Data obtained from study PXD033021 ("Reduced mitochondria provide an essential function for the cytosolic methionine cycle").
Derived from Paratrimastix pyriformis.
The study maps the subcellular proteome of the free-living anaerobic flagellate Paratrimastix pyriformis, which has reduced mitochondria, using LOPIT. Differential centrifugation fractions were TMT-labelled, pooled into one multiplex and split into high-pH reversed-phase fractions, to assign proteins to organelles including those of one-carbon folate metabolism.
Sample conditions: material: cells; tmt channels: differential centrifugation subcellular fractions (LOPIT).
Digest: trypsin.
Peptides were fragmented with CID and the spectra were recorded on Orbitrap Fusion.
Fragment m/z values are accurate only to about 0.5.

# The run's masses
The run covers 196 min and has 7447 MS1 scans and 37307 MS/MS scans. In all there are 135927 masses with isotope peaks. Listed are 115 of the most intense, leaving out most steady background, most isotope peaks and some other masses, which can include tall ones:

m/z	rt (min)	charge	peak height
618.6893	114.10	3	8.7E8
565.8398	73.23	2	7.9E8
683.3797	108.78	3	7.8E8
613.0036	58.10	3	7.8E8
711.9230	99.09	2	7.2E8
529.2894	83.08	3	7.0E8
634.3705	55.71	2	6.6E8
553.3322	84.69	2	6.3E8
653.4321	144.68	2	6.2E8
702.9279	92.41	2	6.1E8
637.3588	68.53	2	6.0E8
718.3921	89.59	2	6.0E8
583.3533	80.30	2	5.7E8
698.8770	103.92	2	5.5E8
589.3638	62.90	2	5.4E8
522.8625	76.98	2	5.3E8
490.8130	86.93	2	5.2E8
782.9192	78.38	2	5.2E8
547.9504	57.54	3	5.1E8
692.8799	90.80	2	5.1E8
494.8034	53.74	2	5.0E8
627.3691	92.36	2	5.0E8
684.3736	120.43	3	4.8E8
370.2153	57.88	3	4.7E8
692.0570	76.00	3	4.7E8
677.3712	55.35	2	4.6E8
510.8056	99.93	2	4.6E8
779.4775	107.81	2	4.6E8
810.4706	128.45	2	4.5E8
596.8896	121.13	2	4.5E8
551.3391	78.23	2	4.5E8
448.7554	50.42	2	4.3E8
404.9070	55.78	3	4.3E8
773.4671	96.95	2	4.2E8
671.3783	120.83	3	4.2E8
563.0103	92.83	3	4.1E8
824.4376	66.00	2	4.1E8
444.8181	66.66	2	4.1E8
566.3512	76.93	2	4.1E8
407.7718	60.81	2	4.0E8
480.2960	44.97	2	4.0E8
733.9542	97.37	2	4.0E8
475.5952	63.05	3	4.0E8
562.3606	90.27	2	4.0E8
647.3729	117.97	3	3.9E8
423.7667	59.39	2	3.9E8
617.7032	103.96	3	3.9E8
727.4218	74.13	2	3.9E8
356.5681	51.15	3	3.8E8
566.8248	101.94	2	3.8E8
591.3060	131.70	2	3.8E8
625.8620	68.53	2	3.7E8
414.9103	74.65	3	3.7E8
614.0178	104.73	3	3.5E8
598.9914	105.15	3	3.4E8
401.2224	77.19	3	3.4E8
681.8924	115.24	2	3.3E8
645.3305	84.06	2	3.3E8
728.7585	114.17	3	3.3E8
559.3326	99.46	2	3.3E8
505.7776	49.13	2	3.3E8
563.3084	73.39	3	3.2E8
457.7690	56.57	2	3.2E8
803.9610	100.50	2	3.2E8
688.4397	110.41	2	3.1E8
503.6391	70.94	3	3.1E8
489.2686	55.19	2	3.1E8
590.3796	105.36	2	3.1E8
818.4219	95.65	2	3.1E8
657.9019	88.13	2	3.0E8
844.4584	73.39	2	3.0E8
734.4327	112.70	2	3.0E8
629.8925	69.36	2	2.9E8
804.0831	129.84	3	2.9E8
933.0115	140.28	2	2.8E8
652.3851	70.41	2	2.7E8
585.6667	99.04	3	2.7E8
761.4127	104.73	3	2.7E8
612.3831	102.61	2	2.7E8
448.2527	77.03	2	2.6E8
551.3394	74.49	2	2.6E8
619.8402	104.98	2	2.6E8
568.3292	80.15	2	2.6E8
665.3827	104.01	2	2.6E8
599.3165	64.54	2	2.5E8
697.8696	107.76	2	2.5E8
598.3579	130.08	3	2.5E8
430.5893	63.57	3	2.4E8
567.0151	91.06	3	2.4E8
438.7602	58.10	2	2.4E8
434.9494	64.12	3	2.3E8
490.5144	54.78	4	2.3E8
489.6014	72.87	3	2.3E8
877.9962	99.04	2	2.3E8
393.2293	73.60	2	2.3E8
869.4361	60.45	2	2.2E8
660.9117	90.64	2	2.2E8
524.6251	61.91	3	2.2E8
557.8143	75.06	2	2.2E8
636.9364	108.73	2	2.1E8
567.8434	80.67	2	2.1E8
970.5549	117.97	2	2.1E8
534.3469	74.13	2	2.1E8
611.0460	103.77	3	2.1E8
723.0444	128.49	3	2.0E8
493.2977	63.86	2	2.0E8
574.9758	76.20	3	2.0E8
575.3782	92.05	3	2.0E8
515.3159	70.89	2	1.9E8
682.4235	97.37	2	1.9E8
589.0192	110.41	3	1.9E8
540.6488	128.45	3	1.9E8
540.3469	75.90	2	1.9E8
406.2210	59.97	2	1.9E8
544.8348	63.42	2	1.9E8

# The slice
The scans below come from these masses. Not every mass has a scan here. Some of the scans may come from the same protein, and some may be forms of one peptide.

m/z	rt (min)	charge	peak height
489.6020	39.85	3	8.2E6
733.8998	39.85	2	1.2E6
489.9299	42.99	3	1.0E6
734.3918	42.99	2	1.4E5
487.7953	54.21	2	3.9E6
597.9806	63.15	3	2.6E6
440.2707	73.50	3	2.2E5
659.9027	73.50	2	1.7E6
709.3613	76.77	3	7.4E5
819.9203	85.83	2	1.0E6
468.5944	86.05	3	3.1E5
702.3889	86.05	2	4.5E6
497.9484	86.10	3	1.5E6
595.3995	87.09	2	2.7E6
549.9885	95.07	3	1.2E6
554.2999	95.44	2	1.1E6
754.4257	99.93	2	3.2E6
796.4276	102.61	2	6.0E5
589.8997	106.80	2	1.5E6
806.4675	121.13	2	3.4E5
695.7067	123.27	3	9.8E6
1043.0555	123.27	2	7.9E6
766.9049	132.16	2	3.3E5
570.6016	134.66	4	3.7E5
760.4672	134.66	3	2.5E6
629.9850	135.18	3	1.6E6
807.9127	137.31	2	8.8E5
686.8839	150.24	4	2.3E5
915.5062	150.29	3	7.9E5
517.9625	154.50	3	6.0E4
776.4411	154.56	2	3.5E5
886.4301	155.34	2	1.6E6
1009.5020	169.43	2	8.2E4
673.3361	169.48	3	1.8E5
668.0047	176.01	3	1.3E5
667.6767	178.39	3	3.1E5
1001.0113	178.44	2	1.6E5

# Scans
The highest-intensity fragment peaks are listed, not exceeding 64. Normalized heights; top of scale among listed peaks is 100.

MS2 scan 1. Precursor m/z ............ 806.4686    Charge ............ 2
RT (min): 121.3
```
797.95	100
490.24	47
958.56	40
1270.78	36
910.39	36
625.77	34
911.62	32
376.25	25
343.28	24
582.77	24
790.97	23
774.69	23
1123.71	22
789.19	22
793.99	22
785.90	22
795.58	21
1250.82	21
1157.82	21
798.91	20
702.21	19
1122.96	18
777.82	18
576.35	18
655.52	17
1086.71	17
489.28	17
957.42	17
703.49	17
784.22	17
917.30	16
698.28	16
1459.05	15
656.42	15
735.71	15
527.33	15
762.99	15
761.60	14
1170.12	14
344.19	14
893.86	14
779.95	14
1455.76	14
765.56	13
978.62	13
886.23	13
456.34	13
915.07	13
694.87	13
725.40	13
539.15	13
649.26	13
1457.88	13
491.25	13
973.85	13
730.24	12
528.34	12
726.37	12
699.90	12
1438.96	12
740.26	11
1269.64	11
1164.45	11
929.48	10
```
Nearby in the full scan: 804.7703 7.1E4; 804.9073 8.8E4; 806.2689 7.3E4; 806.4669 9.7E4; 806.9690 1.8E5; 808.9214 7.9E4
Shortlist:
- [+229.1629]-ILAQAALPDLSDR	high
Annotated peaks:
343.28,b1+
456.34,b2+
490.24,y4+
491.25,y4+ isotope
527.33,b3+
655.52,b4+
702.21,y6+
797.95,p-H2O++
910.39,b7+
957.42,y9+
1269.64,y12+

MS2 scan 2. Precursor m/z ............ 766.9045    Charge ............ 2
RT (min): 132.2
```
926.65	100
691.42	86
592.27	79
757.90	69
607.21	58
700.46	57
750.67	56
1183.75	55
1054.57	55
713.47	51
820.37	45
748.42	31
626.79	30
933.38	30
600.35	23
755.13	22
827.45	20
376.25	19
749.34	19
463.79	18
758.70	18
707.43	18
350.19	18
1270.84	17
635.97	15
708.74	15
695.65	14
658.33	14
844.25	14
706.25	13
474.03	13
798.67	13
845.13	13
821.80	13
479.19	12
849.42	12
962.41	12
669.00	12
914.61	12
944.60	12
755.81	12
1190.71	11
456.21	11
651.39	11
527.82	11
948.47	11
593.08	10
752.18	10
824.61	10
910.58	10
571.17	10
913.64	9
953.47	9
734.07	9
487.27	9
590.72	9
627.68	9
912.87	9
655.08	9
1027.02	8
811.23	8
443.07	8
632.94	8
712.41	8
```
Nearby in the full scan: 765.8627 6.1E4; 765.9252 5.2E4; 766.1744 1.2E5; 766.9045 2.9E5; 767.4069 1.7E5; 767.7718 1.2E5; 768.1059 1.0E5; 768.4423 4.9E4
Shortlist:
- [+229.1629]-IGSLLNVQESED	very high
Annotated peaks:
350.19,y3+
479.19,y4+
487.27,b3+
600.35,b4+
607.21,y5+
706.25,y6+
713.47,b5+
757.90,p-H2O++
820.37,y7+
827.45,b6+
926.65,b7+
933.38,y8+
1054.57,b8+
1183.75,b9+
1190.71,y11+
1270.84,b10+

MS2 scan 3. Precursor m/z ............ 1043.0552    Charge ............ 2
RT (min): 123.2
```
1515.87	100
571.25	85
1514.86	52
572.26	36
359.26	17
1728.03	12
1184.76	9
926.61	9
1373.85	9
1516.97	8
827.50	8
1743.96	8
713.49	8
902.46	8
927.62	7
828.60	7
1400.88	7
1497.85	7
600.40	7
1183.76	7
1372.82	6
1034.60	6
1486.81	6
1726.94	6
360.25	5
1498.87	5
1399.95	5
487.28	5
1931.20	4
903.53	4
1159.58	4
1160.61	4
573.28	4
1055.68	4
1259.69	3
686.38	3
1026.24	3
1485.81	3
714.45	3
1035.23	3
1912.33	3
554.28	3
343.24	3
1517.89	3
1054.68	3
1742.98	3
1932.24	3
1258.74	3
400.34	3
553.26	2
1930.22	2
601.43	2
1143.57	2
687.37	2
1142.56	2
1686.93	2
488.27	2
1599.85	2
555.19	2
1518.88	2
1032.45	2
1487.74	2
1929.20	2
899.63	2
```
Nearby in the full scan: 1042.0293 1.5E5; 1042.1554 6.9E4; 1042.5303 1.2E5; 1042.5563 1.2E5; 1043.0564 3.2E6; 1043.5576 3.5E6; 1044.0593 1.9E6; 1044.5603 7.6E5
Against scan 2, the neutral mass is about 552.30 Da heavier. Recurring here: that scan's b3+, b4+, b5+, b6+, b7+, b8+ and b9+. Moved by the same mass: that scan's y3+ to 902.46 (y8+ here), y5+ to 1159.58 (y10+ here), y6+ to 1258.74 (y11+ here), y8+ to 1485.81 (y13+ here), y11+ to 1742.98 (y16+ here).
Shortlist:
- [+229.1629]-IGSLLNVQESEDPDALR	very high
Annotated peaks:
343.24,b1+
359.26,y3+
360.25,y3+ isotope
400.34,b2+
487.28,b3+
488.27,b3+ isotope
553.26,y5-H2O+
554.28,y5-NH3+
571.25,y5+
572.26,y5+ isotope
600.40,b4+
601.43,b4+ isotope
686.38,y6+
713.49,b5+
714.45,b5+ isotope
827.50,b6+
902.46,y8+
903.53,y8+ isotope
926.61,b7+
1054.68,b8+
1142.56,y10-NH3+
1159.58,y10+
1183.76,b9+
1258.74,y11+
1485.81,y13+
1486.81,a12+
1497.85,b12-NH3+
1498.87,b12-NH3+ isotope
1514.86,b12+
1726.94,b14+
1742.98,y16+

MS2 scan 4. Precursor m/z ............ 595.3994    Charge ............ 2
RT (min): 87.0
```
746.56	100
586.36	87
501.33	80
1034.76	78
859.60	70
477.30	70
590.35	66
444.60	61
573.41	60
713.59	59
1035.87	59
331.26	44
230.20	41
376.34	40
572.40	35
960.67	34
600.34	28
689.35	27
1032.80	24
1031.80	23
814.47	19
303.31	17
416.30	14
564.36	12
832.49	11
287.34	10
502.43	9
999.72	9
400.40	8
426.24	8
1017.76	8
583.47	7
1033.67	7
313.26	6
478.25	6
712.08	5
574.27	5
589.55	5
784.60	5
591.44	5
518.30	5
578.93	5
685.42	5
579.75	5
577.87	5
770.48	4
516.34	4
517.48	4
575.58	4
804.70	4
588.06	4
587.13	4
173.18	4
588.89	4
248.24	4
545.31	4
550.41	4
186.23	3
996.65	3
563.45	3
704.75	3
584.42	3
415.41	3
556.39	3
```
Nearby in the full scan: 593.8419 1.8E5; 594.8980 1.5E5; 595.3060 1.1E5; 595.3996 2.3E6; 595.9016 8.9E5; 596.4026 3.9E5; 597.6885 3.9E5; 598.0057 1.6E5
Shortlist:
- [+229.1629]-TLGVITK[+229.1629]	moderate
- [+229.1629]-TLGVLTK[+229.1629]	very low
Annotated peaks for the leading candidate:
303.31,a1+
331.26,b1+
376.34,y1+
416.30,a2+
426.24,b2-H2O+
477.30,y2+
478.25,y2+ isotope
501.33,b3+
502.43,b3+ isotope
586.36,p-H2O++
590.35,y3+
591.44,y3+ isotope
600.34,b4+
689.35,y4+
713.59,b5+
746.56,y5+
814.47,b6+
859.60,y6+

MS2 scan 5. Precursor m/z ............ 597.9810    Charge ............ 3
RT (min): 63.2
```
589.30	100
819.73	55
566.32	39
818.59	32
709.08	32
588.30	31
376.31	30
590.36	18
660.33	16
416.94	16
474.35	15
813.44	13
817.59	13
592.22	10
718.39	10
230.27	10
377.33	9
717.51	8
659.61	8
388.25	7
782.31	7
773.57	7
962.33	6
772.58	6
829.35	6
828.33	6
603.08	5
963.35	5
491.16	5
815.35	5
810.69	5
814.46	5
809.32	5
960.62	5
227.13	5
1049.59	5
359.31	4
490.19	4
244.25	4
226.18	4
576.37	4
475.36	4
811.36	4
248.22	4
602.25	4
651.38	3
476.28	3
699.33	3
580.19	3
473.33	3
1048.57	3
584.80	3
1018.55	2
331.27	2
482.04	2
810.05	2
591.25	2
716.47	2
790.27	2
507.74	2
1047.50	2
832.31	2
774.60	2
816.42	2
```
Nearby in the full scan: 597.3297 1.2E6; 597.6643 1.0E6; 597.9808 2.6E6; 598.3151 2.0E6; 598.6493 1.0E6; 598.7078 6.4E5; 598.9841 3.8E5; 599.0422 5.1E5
Shortlist:
- [+229.1629]-EDDSRFPQPDK[+229.1629]	very high
Annotated peaks:
331.27,a1+
376.31,y1+
377.33,y1+ isotope
416.94,b5++
474.35,b2+ or y2-NH3+
588.30,y3+
589.30,b3+
590.36,b3+ isotope
592.22,p-H2O+++
660.33,y9++
709.08,b10++
716.47,y4+
717.51,y10++
813.44,y5+
832.31,b5+
960.62,y6+

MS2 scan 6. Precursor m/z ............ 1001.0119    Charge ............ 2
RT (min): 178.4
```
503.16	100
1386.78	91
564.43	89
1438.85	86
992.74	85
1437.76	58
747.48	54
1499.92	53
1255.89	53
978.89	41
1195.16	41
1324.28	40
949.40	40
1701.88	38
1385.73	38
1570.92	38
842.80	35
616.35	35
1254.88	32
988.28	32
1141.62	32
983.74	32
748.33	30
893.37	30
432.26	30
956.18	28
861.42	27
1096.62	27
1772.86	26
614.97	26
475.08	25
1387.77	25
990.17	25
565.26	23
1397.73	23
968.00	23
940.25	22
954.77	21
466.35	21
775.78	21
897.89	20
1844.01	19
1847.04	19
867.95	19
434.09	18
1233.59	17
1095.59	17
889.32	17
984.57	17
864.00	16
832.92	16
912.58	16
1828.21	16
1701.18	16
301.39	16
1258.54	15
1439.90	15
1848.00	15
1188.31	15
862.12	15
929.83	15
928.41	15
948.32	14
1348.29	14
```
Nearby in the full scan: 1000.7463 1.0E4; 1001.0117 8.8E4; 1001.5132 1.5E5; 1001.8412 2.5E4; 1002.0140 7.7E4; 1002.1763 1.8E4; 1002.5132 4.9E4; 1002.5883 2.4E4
Shortlist:
- [+229.1629]-AMAIMNSFINDIFER	very high
Annotated peaks:
301.39,b1+
432.26,b2+
503.16,b3+
564.43,y4+
565.26,y4+ isotope
616.35,b4+
747.48,b5+
748.33,b5+ isotope
861.42,b6+
948.32,b7+
1095.59,b8+
1254.88,y10+
1385.73,y11+
1437.76,b11+

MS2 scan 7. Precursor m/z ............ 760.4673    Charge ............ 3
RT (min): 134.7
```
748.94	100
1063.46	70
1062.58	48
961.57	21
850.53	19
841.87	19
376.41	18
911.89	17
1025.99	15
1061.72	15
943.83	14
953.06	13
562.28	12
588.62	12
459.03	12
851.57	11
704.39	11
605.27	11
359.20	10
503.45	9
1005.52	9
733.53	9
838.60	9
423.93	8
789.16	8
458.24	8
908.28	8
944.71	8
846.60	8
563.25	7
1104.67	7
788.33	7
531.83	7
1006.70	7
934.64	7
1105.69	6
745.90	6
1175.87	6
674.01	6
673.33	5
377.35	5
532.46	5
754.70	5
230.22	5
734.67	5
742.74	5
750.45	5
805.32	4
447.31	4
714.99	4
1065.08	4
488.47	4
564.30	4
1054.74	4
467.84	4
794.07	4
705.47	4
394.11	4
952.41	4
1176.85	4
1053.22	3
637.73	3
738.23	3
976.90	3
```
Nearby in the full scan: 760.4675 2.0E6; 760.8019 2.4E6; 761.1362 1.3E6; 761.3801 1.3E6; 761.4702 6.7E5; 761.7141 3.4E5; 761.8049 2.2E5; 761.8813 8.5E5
Shortlist:
- [+229.1629]-EVFVTEAVLSELK[+229.1629]K[+229.1629]	very high
Annotated peaks:
359.20,b1+
376.41,y1+
377.35,y1+ isotope
423.93,y3++
458.24,b2+
488.47,y4++
503.45,b7++
531.83,y5++
588.62,y6++
605.27,b3+
673.33,y8++
704.39,b4+
705.47,b4+ isotope
733.53,y2+
734.67,y2+ isotope
805.32,b5+
846.60,y3+
911.89,y12++
961.57,y13++
1005.52,b7+
1006.70,b7+ isotope
1062.58,y5+
1104.67,b8+
1105.69,b8+ isotope
1175.87,y6+
1176.85,y6+ isotope

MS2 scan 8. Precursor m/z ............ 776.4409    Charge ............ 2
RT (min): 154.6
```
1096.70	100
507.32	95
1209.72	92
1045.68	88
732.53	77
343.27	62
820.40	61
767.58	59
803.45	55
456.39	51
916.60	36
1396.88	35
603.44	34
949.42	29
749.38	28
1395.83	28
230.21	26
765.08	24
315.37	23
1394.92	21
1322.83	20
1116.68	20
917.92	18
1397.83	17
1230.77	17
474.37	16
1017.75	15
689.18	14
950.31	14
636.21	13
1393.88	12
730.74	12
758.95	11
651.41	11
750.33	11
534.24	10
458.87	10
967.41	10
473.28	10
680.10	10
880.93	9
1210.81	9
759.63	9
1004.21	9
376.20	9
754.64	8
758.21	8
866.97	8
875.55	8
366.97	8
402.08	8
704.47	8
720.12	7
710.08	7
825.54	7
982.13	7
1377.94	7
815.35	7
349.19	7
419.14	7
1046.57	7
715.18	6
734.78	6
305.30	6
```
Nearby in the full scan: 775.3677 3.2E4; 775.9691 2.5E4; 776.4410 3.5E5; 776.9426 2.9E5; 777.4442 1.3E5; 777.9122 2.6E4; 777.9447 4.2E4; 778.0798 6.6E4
Shortlist:
- [+229.1629]-LLFEALEANFR	very high
Annotated peaks:
305.30,y2-NH3+
315.37,a1+
343.27,b1+
419.14,y3-NH3+
456.39,b2+
507.32,y4+
603.44,b3+
636.21,y5+
704.47,a4+
732.53,b4+
749.38,y6+
750.33,y6+ isotope
767.58,p-H2O++
803.45,b5+
820.40,y7+
916.60,b6+
949.42,y8+
950.31,y8+ isotope
1045.68,b7+
1046.57,b7+ isotope
1096.70,y9+
1116.68,b8+
1209.72,y10+
1210.81,y10+ isotope
1230.77,b9+
1377.94,b10+

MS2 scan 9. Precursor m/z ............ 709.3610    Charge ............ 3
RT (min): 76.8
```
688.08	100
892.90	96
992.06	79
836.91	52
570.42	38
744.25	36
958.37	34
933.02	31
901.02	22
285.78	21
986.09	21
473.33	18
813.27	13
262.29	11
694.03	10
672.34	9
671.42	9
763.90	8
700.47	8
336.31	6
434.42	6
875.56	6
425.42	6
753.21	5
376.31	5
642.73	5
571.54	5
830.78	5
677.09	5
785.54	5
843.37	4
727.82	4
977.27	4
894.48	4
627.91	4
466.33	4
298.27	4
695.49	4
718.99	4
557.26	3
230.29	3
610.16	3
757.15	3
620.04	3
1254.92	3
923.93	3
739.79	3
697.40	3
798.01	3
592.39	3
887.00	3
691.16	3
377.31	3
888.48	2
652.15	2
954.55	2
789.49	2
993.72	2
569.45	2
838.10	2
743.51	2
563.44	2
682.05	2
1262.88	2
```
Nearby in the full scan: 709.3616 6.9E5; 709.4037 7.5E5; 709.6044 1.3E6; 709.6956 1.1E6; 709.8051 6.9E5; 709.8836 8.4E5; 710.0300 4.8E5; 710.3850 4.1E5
Shortlist:
- [+229.1629]-IVDDSEIM[+15.9949]K[+229.1629]EDDSR	very high
Annotated peaks:
262.29,y2+
557.26,b3+
620.04,y8++
672.34,b4+
727.82,y10++
785.54,y11++
875.56,b11++
888.48,b6+
892.90,y13++
933.02,b12++

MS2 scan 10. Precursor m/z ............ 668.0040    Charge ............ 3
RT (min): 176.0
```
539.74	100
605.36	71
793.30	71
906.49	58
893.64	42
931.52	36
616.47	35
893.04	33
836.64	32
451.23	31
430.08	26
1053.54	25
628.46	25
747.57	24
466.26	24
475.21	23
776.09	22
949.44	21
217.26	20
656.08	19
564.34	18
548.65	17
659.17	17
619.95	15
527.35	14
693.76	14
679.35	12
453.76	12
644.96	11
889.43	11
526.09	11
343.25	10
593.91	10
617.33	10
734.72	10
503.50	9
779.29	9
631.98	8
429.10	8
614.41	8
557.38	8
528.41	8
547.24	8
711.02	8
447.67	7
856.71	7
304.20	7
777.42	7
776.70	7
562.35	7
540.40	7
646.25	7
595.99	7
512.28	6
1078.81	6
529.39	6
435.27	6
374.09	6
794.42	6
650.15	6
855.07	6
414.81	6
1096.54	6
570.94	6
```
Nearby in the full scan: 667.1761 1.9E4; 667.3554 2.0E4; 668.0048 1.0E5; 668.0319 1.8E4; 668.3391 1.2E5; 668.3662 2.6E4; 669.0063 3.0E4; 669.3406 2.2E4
Relative to scan 6, the neutral mass is about 0.98 Da heavier. The peaks in common include that scan's b4+, b5+ and y4+.
Shortlist:
- [+229.1629]-AMAIMN[+0.9840]SFINDIFER	high
Annotated peaks:
304.20,y2+
451.23,y3+
453.76,y7++
466.26,b7-H2O++
475.21,b7++ or a3+
527.35,y8++
539.74,b8-H2O++
547.24,y4-NH3+
548.65,b8++
564.34,y4+
570.94,y9++
605.36,b9++
616.47,b4+
617.33,b4+ isotope
628.46,y10++
679.35,y5+
693.76,y11++
711.02,b11-H2O++
747.57,b5+
793.30,y6+
794.42,y6+ isotope
889.43,y7-NH3+
906.49,y7+
931.52,b7-H2O+
949.44,b7+
1053.54,y8+
1096.54,b8+

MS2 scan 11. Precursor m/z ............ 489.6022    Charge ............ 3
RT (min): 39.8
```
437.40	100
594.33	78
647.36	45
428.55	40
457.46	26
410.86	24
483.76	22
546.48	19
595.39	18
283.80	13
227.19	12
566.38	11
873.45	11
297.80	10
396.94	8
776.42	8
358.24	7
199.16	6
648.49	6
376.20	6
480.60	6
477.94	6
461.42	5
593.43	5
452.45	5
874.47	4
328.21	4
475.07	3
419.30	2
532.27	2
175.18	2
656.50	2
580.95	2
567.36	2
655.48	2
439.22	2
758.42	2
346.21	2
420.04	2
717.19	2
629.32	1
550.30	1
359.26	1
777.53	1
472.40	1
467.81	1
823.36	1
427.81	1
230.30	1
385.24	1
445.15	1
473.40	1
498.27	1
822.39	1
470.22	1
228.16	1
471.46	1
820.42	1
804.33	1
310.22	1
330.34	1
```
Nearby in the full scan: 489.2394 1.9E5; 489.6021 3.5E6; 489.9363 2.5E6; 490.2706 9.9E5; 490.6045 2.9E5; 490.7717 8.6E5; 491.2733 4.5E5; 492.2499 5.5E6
Shortlist:
- [+229.1629]-QVHPETGISNR	very high
Annotated peaks:
175.18,y1+
297.80,b3++
376.20,y3+
410.86,b5++
437.40,y8++
452.45,b6-H2O++
457.46,b2+
461.42,b6++
483.76,p-H2O+++
546.48,b8++ or y10-H2O++
566.38,a3+
580.95,b9-H2O++
594.33,b3+
595.39,b3+ isotope
647.36,y6+
648.49,y6+ isotope
776.42,y7+
777.53,y7+ isotope
873.45,y8+
874.47,y8+ isotope

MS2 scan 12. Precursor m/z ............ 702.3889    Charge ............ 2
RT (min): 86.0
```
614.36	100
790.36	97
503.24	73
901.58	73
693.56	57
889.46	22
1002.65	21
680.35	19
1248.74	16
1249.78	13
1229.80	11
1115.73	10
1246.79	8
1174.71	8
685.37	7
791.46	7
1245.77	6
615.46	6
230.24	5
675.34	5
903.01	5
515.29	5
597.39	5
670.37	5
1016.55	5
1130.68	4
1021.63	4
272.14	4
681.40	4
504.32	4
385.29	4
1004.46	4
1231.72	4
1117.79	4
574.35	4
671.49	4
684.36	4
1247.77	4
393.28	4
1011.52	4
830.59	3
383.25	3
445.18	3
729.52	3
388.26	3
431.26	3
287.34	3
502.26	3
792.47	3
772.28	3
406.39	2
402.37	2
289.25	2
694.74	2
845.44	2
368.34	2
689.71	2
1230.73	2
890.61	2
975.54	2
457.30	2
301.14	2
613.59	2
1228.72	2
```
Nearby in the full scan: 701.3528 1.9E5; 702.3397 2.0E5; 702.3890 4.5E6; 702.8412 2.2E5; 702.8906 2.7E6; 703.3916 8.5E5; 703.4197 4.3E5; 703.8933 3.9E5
Shortlist:
- [+229.1629]-GTDATDVLLNR	very high
Annotated peaks:
272.14,y2-NH3+
287.34,b1+
289.25,y2+
385.29,y3-NH3+
388.26,b2+
402.37,y3+
503.24,b3+
504.32,b3+ isotope
515.29,y4+
574.35,b4+
597.39,y5-NH3+
614.36,y5+
615.46,y5+ isotope
675.34,b5+
693.56,p-H2O++
729.52,y6+
772.28,b6-H2O+
790.36,b6+
791.46,b6+ isotope
830.59,y7+
889.46,b7+
890.61,b7+ isotope
901.58,y8+
1002.65,b8+
1016.55,y9+
1115.73,b9+
1229.80,b10+
1230.73,b10+ isotope

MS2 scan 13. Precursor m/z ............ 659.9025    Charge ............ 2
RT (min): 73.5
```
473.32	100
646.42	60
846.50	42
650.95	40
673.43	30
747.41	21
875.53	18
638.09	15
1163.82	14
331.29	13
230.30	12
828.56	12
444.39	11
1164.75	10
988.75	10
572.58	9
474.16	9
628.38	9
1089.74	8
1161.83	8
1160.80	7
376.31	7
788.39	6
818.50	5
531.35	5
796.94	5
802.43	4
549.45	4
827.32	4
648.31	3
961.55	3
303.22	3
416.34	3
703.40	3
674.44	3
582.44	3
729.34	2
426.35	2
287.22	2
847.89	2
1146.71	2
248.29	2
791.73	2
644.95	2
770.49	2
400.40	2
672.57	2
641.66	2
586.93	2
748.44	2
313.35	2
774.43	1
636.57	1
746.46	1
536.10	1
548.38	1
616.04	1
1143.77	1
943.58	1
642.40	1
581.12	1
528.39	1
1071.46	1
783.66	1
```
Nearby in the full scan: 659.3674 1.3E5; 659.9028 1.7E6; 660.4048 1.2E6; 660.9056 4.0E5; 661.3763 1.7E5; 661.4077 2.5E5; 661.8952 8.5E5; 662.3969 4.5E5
Shortlist:
- [+229.1629]-TISDTVPK[+229.1629]	very high
Annotated peaks:
303.22,a1+
331.29,b1+
376.31,y1+
416.34,a2+
426.35,b2-H2O+
444.39,b2+
473.32,y2+
474.16,y2+ isotope
531.35,b3+
572.58,y3+
628.38,b4-H2O+
646.42,b4+
650.95,p-H2O++
673.43,y4+
674.44,y4+ isotope
729.34,b5-H2O+
747.41,b5+
748.44,b5+ isotope
788.39,y5+
818.50,a6+
828.56,b6-H2O+
846.50,b6+
875.53,y6+
943.58,b7+
988.75,y7+

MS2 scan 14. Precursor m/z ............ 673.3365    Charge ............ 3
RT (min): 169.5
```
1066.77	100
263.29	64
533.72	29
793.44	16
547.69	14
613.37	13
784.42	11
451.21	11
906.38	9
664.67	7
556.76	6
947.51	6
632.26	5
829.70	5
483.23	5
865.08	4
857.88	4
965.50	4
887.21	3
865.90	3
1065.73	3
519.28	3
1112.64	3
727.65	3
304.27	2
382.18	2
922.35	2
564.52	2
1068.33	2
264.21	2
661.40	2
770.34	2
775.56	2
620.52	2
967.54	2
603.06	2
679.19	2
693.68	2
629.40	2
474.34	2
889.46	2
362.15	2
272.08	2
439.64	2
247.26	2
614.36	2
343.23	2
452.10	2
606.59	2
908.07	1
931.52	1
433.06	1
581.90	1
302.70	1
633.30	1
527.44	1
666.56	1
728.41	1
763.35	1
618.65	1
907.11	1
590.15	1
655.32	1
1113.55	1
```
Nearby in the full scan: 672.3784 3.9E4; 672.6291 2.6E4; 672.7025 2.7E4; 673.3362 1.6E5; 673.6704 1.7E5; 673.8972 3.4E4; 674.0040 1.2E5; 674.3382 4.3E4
Against scan 10, the neutral mass is about 16.00 Da heavier. The peaks in common include scan 10's y2+, y3+, y4+, y6+ and y7+. Shifted by that mass, divided by the ion's charge: that scan's b4+ to 632.26, b7+ to 965.50, b8+ to 1112.64, b8++ to 556.76, b9++ to 613.37.
Shortlist:
- [+229.1629]-AM[+15.9949]AIMN[+0.9840]SFINDIFER	high
Annotated peaks:
304.27,y2+
451.21,y3+
452.10,y3+ isotope
483.23,b7++
519.28,b3+
547.69,b8-H2O++
556.76,b8++
564.52,y4+
613.37,b9++
632.26,b4+
633.30,b4+ isotope
784.42,b12++
793.44,y6+
857.88,b13++
906.38,y7+
947.51,b7-H2O+
965.50,b7+
1112.64,b8+
1113.55,b8+ isotope

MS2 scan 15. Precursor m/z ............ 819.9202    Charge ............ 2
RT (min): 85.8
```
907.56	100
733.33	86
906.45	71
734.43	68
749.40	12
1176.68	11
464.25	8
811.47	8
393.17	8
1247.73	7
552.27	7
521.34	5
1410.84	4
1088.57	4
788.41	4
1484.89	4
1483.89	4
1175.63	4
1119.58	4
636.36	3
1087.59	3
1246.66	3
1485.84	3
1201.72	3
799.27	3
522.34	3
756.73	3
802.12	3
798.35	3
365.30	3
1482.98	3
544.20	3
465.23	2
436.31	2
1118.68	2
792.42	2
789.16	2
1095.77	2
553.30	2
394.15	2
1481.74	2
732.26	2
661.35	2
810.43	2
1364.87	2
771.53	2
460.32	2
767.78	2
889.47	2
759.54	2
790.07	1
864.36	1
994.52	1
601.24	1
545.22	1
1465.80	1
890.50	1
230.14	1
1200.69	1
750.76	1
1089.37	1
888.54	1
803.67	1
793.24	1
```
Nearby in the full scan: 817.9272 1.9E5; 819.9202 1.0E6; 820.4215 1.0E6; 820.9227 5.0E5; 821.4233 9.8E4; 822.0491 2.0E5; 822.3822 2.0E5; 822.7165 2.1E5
Shortlist:
- [+229.1629]-YAGPDPQEIYTR	very high
Annotated peaks:
365.30,a1+
393.17,b1+
394.15,b1+ isotope
436.31,a2+
464.25,b2+
465.23,b2+ isotope
521.34,b3+
552.27,y4+
553.30,y4+ isotope
733.33,b5+
792.42,y6-NH3+
793.24,y6-NH3+ isotope
906.45,y7+
1087.59,b8+
1175.63,y10+
1246.66,y11+

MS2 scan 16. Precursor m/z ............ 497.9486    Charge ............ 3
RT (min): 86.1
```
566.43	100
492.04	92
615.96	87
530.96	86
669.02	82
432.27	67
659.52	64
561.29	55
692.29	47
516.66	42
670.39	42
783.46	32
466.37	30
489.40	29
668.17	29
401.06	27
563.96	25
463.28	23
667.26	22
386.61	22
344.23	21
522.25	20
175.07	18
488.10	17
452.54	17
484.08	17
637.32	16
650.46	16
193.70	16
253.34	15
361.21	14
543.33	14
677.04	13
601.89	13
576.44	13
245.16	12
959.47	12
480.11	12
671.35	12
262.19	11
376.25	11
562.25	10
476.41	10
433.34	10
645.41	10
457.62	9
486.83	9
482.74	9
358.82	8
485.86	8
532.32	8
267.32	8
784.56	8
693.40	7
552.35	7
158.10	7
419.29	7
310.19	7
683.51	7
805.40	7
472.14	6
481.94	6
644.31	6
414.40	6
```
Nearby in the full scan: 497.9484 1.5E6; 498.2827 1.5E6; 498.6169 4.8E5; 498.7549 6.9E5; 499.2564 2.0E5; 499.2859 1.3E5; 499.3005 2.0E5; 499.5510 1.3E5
Shortlist:
- [+229.1629]-RFPGLMEAVSR	very high
Annotated peaks:
158.10,y1-NH3+
175.07,y1+
193.70,b1++
245.16,y2-NH3+
262.19,y2+
267.32,b2++
344.23,y3-NH3+ or b4++
361.21,y3+
401.06,b5++
432.27,y4+
433.34,y4+ isotope
466.37,b6++
480.11,y9++
492.04,p-H2O+++
530.96,b7++
543.33,y5-H2O+
561.29,y5+
562.25,y5+ isotope
566.43,b8++
615.96,b9++
650.46,b10-H2O++
659.52,b10++
670.39,b4-NH3+
671.35,b4-NH3+ isotope
692.29,y6+
693.40,y6+ isotope
805.40,y7+
959.47,y9+

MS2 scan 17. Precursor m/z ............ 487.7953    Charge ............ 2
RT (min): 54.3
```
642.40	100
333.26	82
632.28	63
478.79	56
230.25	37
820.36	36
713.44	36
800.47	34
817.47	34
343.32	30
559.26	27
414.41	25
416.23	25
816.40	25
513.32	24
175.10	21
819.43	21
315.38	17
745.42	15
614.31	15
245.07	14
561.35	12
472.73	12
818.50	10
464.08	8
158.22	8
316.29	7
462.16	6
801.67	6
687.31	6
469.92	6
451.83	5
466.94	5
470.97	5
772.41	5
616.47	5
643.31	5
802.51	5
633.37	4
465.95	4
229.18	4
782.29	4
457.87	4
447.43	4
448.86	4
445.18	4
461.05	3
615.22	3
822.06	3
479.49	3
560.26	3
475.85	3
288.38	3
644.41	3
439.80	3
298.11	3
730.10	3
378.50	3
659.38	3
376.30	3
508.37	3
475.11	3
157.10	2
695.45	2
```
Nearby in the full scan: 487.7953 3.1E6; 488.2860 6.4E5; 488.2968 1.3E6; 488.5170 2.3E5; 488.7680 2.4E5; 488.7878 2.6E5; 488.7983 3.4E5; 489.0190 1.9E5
Shortlist:
- [+229.1629]-IAVEASR	very high
Annotated peaks:
157.10,y1-H2O+
175.10,y1+
245.07,y2-NH3+
315.38,a1+
333.26,y3+
343.32,b1+
414.41,b2+
445.18,y4-NH3+
462.16,y4+
478.79,p-H2O++
513.32,b3+
561.35,y5+
614.31,y6-H2O+
632.28,y6+
633.37,y6+ isotope
642.40,b4+
643.31,b4+ isotope
695.45,b5-H2O+
713.44,b5+
800.47,b6+
801.67,b6+ isotope

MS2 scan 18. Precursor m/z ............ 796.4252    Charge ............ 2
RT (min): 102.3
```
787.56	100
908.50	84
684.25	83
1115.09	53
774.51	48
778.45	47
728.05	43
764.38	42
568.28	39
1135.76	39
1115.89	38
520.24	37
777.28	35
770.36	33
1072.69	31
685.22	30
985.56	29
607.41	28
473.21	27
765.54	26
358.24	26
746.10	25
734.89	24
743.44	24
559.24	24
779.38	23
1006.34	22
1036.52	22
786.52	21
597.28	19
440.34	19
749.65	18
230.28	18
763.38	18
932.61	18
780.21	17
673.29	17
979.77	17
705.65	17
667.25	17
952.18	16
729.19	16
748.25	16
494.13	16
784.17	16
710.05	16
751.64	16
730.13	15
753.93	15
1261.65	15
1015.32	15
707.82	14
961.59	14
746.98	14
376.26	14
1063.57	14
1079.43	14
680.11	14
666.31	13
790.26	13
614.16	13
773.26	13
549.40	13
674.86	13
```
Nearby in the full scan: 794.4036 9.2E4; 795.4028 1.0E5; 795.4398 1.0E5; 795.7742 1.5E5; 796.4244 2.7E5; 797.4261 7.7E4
Shortlist:
- [+229.1629]-TYLWDQVPNAR	moderate
Annotated peaks:
607.41,b3+
684.25,y6+
685.22,y6+ isotope
787.56,p-H2O++
908.50,b5+
985.56,y8+
1036.52,b6+
1135.76,b7+
1261.65,y10+

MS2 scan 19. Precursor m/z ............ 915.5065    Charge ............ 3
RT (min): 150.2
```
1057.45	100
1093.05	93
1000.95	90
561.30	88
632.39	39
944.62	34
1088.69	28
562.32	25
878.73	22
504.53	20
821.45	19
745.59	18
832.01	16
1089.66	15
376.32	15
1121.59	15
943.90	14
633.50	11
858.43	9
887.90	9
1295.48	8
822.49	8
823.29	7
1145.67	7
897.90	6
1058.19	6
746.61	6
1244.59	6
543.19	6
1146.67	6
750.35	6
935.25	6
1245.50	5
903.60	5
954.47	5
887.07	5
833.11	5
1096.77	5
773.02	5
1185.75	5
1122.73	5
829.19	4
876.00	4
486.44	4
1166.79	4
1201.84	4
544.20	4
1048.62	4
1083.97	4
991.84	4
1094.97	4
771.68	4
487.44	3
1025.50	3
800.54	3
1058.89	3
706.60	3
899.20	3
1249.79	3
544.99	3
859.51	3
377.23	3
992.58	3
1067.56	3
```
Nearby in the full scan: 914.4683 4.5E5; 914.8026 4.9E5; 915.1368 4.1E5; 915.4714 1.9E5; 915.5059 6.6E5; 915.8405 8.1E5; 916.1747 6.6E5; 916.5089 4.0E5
Shortlist:
- [+229.1629]-QYQTAGPIGPDWTEILIAGQK[+229.1629]	very high
Annotated peaks:
376.32,y1+
377.23,y1+ isotope
504.53,y2+
561.30,y3+
562.32,y3+ isotope
632.39,y4+
633.50,y4+ isotope
745.59,y5+
746.61,y5+ isotope
750.35,b4+
800.54,y12++
821.45,b5+
822.49,b5+ isotope
829.19,y13++
858.43,y6+
859.51,y6+ isotope
878.73,b14-H2O++ or b6+
887.90,b14++
943.90,b15++
1000.95,b16++
1057.45,b17++
1088.69,b8+
1089.66,b8+ isotope
1093.05,b18++
1121.59,b19++
1145.67,b9+
1146.67,b9+ isotope
1201.84,y9+

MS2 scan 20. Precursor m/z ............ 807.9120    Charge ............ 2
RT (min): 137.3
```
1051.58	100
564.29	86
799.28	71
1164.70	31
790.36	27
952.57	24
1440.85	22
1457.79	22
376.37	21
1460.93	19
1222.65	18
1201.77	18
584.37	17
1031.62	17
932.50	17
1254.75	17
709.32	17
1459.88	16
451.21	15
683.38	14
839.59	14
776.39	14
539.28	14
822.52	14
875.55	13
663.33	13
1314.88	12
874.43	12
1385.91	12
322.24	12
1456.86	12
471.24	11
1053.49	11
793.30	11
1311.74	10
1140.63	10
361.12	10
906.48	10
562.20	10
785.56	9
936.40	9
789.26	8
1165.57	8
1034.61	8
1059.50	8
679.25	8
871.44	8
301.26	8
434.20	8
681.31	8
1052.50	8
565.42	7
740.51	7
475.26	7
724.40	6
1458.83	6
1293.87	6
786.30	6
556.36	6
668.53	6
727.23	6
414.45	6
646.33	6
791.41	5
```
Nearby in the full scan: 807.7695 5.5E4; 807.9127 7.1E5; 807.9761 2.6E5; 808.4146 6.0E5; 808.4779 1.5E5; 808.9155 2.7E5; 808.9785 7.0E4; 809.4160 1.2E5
Compared with scan 6, this peptide measures about 386.20 Da lighter. Shared peaks include that scan's y4+ and y10+. Shifted by that mass: scan 6's b5+ to 361.12 (b1+ here), b6+ to 475.26 (b2+ here), b8+ to 709.32 (b4+ here), b11+ to 1051.58 (b7+ here).
Shortlist:
- [+229.1629]-MNSFINDIFER	very high
Annotated peaks:
361.12,b1+
434.20,y3-NH3+
451.21,y3+
475.26,b2+
564.29,y4+
565.42,y4+ isotope
679.25,y5+
681.31,a4+
709.32,b4+
776.39,y6-NH3+
793.30,y6+
799.28,p-H2O++
822.52,b5+
906.48,y7+
936.40,b6+
1034.61,b7-NH3+
1051.58,b7+
1052.50,b7+ isotope
1053.49,y8+
1140.63,y9+
1164.70,b8+
1165.57,b8+ isotope
1254.75,y10+
1293.87,b9-H2O+
1311.74,b9+
1440.85,b10+

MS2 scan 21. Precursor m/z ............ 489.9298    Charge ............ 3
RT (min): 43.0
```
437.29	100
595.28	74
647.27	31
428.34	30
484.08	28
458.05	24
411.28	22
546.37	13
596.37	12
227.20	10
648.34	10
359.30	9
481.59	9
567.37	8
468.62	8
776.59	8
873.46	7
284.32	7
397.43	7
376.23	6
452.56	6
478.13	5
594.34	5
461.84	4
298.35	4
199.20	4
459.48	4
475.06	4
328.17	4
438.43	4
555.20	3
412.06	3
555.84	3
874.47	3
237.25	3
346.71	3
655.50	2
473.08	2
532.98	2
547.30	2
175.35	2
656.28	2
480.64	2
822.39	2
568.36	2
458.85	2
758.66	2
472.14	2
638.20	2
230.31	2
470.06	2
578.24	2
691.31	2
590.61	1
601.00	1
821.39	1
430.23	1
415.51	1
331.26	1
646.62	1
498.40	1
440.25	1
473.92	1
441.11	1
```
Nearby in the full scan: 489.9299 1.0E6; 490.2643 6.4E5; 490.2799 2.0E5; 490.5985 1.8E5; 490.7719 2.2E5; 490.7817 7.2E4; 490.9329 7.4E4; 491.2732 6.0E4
Compared with scan 11, this peptide measures about 0.98 Da heavier. The peaks in common include that scan's b5++, b6++, y3+, y7+, y8+ and y8++.
Shortlist:
- [+229.1629]-Q[+0.9840]VHPETGISNR	very high
Annotated peaks:
298.35,b3++
346.71,b4++
359.30,b1+
376.23,y3+
411.28,b5++
428.34,y8-H2O++
437.29,y8++
461.84,b6++
484.08,p-H2O+++
546.37,y5+
547.30,y5+ isotope
567.37,a3+
595.28,b3+
596.37,b3+ isotope
647.27,y6+ or b10++
776.59,y7+
873.46,y8+
874.47,y8+ isotope

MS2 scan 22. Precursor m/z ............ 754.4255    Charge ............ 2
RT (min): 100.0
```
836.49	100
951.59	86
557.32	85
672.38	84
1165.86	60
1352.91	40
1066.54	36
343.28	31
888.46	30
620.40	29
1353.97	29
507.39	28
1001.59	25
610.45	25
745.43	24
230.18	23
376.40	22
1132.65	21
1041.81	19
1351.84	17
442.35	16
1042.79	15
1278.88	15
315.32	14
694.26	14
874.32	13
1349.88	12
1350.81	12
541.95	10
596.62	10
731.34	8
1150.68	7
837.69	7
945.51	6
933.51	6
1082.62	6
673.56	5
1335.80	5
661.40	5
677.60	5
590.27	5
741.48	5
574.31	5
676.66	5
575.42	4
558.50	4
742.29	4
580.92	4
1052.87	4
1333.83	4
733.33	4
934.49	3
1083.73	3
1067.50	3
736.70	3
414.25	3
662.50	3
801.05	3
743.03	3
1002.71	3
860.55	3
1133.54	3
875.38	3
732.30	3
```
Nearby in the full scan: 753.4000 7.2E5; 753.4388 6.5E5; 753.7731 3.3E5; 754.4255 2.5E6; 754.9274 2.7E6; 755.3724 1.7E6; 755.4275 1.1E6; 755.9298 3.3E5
Relative to scan 9, this peptide measures about 618.22 Da lighter. Recurring here: that scan's b3+, b4+ and b6+.
Shortlist:
- [+229.1629]-IVDDSEIMK[+229.1629]	very high
Annotated peaks:
315.32,a1+
343.28,b1+
376.40,y1+
414.25,a2+
442.35,b2+
507.39,y2+
557.32,b3+
558.50,b3+ isotope
574.31,y8-H2O++
620.40,y3+
672.38,b4+
673.56,b4+ isotope
741.48,b5-H2O+
745.43,p-H2O++
836.49,y5+
837.69,y5+ isotope
860.55,a6+
888.46,b6+
933.51,y6-H2O+
951.59,y6+
1001.59,b7+
1002.71,b7+ isotope
1066.54,y7+
1067.50,y7+ isotope
1132.65,b8+
1133.54,b8+ isotope
1165.86,y8+

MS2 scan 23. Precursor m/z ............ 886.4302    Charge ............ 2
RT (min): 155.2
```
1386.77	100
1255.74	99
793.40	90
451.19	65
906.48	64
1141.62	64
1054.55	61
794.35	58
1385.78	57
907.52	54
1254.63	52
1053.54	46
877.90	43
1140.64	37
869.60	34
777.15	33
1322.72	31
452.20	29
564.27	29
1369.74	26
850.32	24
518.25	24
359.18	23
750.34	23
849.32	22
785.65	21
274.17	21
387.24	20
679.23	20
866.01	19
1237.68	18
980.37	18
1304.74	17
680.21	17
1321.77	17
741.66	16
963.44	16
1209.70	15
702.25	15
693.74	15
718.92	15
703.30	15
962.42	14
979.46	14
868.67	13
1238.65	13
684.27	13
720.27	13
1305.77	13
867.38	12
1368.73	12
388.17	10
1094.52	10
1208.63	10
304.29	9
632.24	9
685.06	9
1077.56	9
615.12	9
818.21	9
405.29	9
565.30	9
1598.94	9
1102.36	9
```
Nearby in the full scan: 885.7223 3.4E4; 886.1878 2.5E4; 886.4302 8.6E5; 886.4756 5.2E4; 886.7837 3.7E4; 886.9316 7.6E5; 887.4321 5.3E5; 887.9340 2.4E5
Against scan 6, the neutral mass is about 229.16 Da lighter. The peaks in common include that scan's y4+, y10+ and y11+. Shifted by that mass: that scan's b3+ to 274.17, b4+ to 387.24, b5+ to 518.25, b6+ to 632.24, b11+ to 1208.63.
Shortlist:
- AMAIMNSFINDIFER	very high
Annotated peaks:
274.17,b3+
304.29,y2+
359.18,a4+
387.24,b4+
451.19,y3+
518.25,b5+
564.27,y4+
565.30,y4+ isotope
632.24,b6+
679.23,y5+
702.25,b7-NH3+
750.34,y12++
785.65,y13++
793.40,y6+
794.35,y6+ isotope
849.32,b8-NH3+
877.90,p-H2O++
906.48,y7+
962.42,b9-NH3+
979.46,b9+
1053.54,y8+
1140.64,y9+
1208.63,b11+
1254.63,y10+
1321.77,b12+
1385.78,y11+

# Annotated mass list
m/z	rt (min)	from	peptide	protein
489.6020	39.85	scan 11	[+229.1629]-QVHPETGISNR	Histone H2B (A0ABQ8UJD0)
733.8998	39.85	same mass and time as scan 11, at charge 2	[+229.1629]-QVHPETGISNR	Histone H2B (A0ABQ8UJD0)
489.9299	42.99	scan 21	[+229.1629]-Q[+0.9840]VHPETGISNR	Histone H2B (A0ABQ8UJD0)
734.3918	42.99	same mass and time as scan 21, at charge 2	[+229.1629]-Q[+0.9840]VHPETGISNR	Histone H2B (A0ABQ8UJD0)
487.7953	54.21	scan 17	[+229.1629]-IAVEASR	Histone H2B (A0ABQ8UJD0)
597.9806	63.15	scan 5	[+229.1629]-EDDSRFPQPDK[+229.1629]	Mago nashi-like protein (A0ABQ8UQ87)
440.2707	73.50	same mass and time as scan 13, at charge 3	[+229.1629]-TISDTVPK[+229.1629]	Dynamin-related protein (A0ABQ8U805)
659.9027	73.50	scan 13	[+229.1629]-TISDTVPK[+229.1629]	Dynamin-related protein (A0ABQ8U805)
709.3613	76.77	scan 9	[+229.1629]-IVDDSEIM[+15.9949]K[+229.1629]EDDSR	Mago nashi-like protein (A0ABQ8UQ87)
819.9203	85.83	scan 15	[+229.1629]-YAGPDPQEIYTR	Uncharacterized protein (A0ABQ8UBC9)
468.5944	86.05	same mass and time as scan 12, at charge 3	[+229.1629]-GTDATDVLLNR	Dynamin-related protein (A0ABQ8U805)
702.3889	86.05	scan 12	[+229.1629]-GTDATDVLLNR	Dynamin-related protein (A0ABQ8U805)
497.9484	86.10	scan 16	[+229.1629]-RFPGLMEAVSR	Dynamin-related protein (A0ABQ8U805)
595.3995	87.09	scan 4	[+229.1629]-TLGVITK[+229.1629] (I or L uncertain)	Dynamin-related protein (A0ABQ8U805)
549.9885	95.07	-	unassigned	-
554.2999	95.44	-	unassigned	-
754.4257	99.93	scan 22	[+229.1629]-IVDDSEIMK[+229.1629]	Mago nashi-like protein (A0ABQ8UQ87)
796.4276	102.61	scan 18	[+229.1629]-TYLWDQVPNAR (uncertain)	Uncharacterized protein (A0ABQ8UBC9), if the peptide is right
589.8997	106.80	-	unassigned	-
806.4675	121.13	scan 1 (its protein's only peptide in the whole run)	[+229.1629]-ILAQAALPDLSDR	ZFYVE26-like TPR repeats domain-containing protein (A0ABQ8UIU8) (rests on one peptide)
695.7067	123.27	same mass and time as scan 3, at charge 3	[+229.1629]-IGSLLNVQESEDPDALR	Mago nashi-like protein (A0ABQ8UQ87)
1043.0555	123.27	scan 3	[+229.1629]-IGSLLNVQESEDPDALR	Mago nashi-like protein (A0ABQ8UQ87)
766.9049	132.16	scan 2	[+229.1629]-IGSLLNVQESED	Mago nashi-like protein (A0ABQ8UQ87)
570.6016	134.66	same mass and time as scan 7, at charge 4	[+229.1629]-EVFVTEAVLSELK[+229.1629]K[+229.1629]	Mago nashi-like protein (A0ABQ8UQ87)
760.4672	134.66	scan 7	[+229.1629]-EVFVTEAVLSELK[+229.1629]K[+229.1629]	Mago nashi-like protein (A0ABQ8UQ87)
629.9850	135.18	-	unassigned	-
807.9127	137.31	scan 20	[+229.1629]-MNSFINDIFER	Histone H2B (A0ABQ8UJD0)
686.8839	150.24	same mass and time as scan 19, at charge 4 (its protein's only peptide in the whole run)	[+229.1629]-QYQTAGPIGPDWTEILIAGQK[+229.1629]	Uncharacterized protein (A0ABQ8U0D3) (rests on one peptide)
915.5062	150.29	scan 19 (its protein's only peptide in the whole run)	[+229.1629]-QYQTAGPIGPDWTEILIAGQK[+229.1629]	Uncharacterized protein (A0ABQ8U0D3) (rests on one peptide)
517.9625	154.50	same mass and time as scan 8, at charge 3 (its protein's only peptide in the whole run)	[+229.1629]-LLFEALEANFR	Ubiquitin carboxyl-terminal hydrolase 7 (A0ABQ8UAX6) (rests on one peptide)
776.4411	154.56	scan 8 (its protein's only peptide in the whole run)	[+229.1629]-LLFEALEANFR	Ubiquitin carboxyl-terminal hydrolase 7 (A0ABQ8UAX6) (rests on one peptide)
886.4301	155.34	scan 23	AMAIMNSFINDIFER	Histone H2B (A0ABQ8UJD0)
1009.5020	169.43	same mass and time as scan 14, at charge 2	[+229.1629]-AM[+15.9949]AIMN[+0.9840]SFINDIFER	Histone H2B (A0ABQ8UJD0)
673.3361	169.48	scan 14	[+229.1629]-AM[+15.9949]AIMN[+0.9840]SFINDIFER	Histone H2B (A0ABQ8UJD0)
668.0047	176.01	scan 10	[+229.1629]-AMAIMN[+0.9840]SFINDIFER	Histone H2B (A0ABQ8UJD0)
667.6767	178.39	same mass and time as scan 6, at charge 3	[+229.1629]-AMAIMNSFINDIFER	Histone H2B (A0ABQ8UJD0)
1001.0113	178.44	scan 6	[+229.1629]-AMAIMNSFINDIFER	Histone H2B (A0ABQ8UJD0)

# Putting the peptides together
- Scans 2, 3, 5, 7, 9 and 22: 6 peptides of Mago nashi-like protein (PAPYR_3505, A0ABQ8UQ87). These scans cover residues 84-117 and 139-155 of its 181 residues.
- Scans 4, 12, 13 and 16: 4 peptides of Dynamin-related protein (PAPYR_10702, A0ABQ8U805). These scans cover residues 203-209, 216-226, 496-506 and 651-658 of its 805 residues.
- Scans 6, 10, 11, 14, 17, 20, 21 and 23: 4 peptides of Histone H2B (PAPYR_3997, A0ABQ8UJD0). These scans cover residues 49-81 of its 127 residues.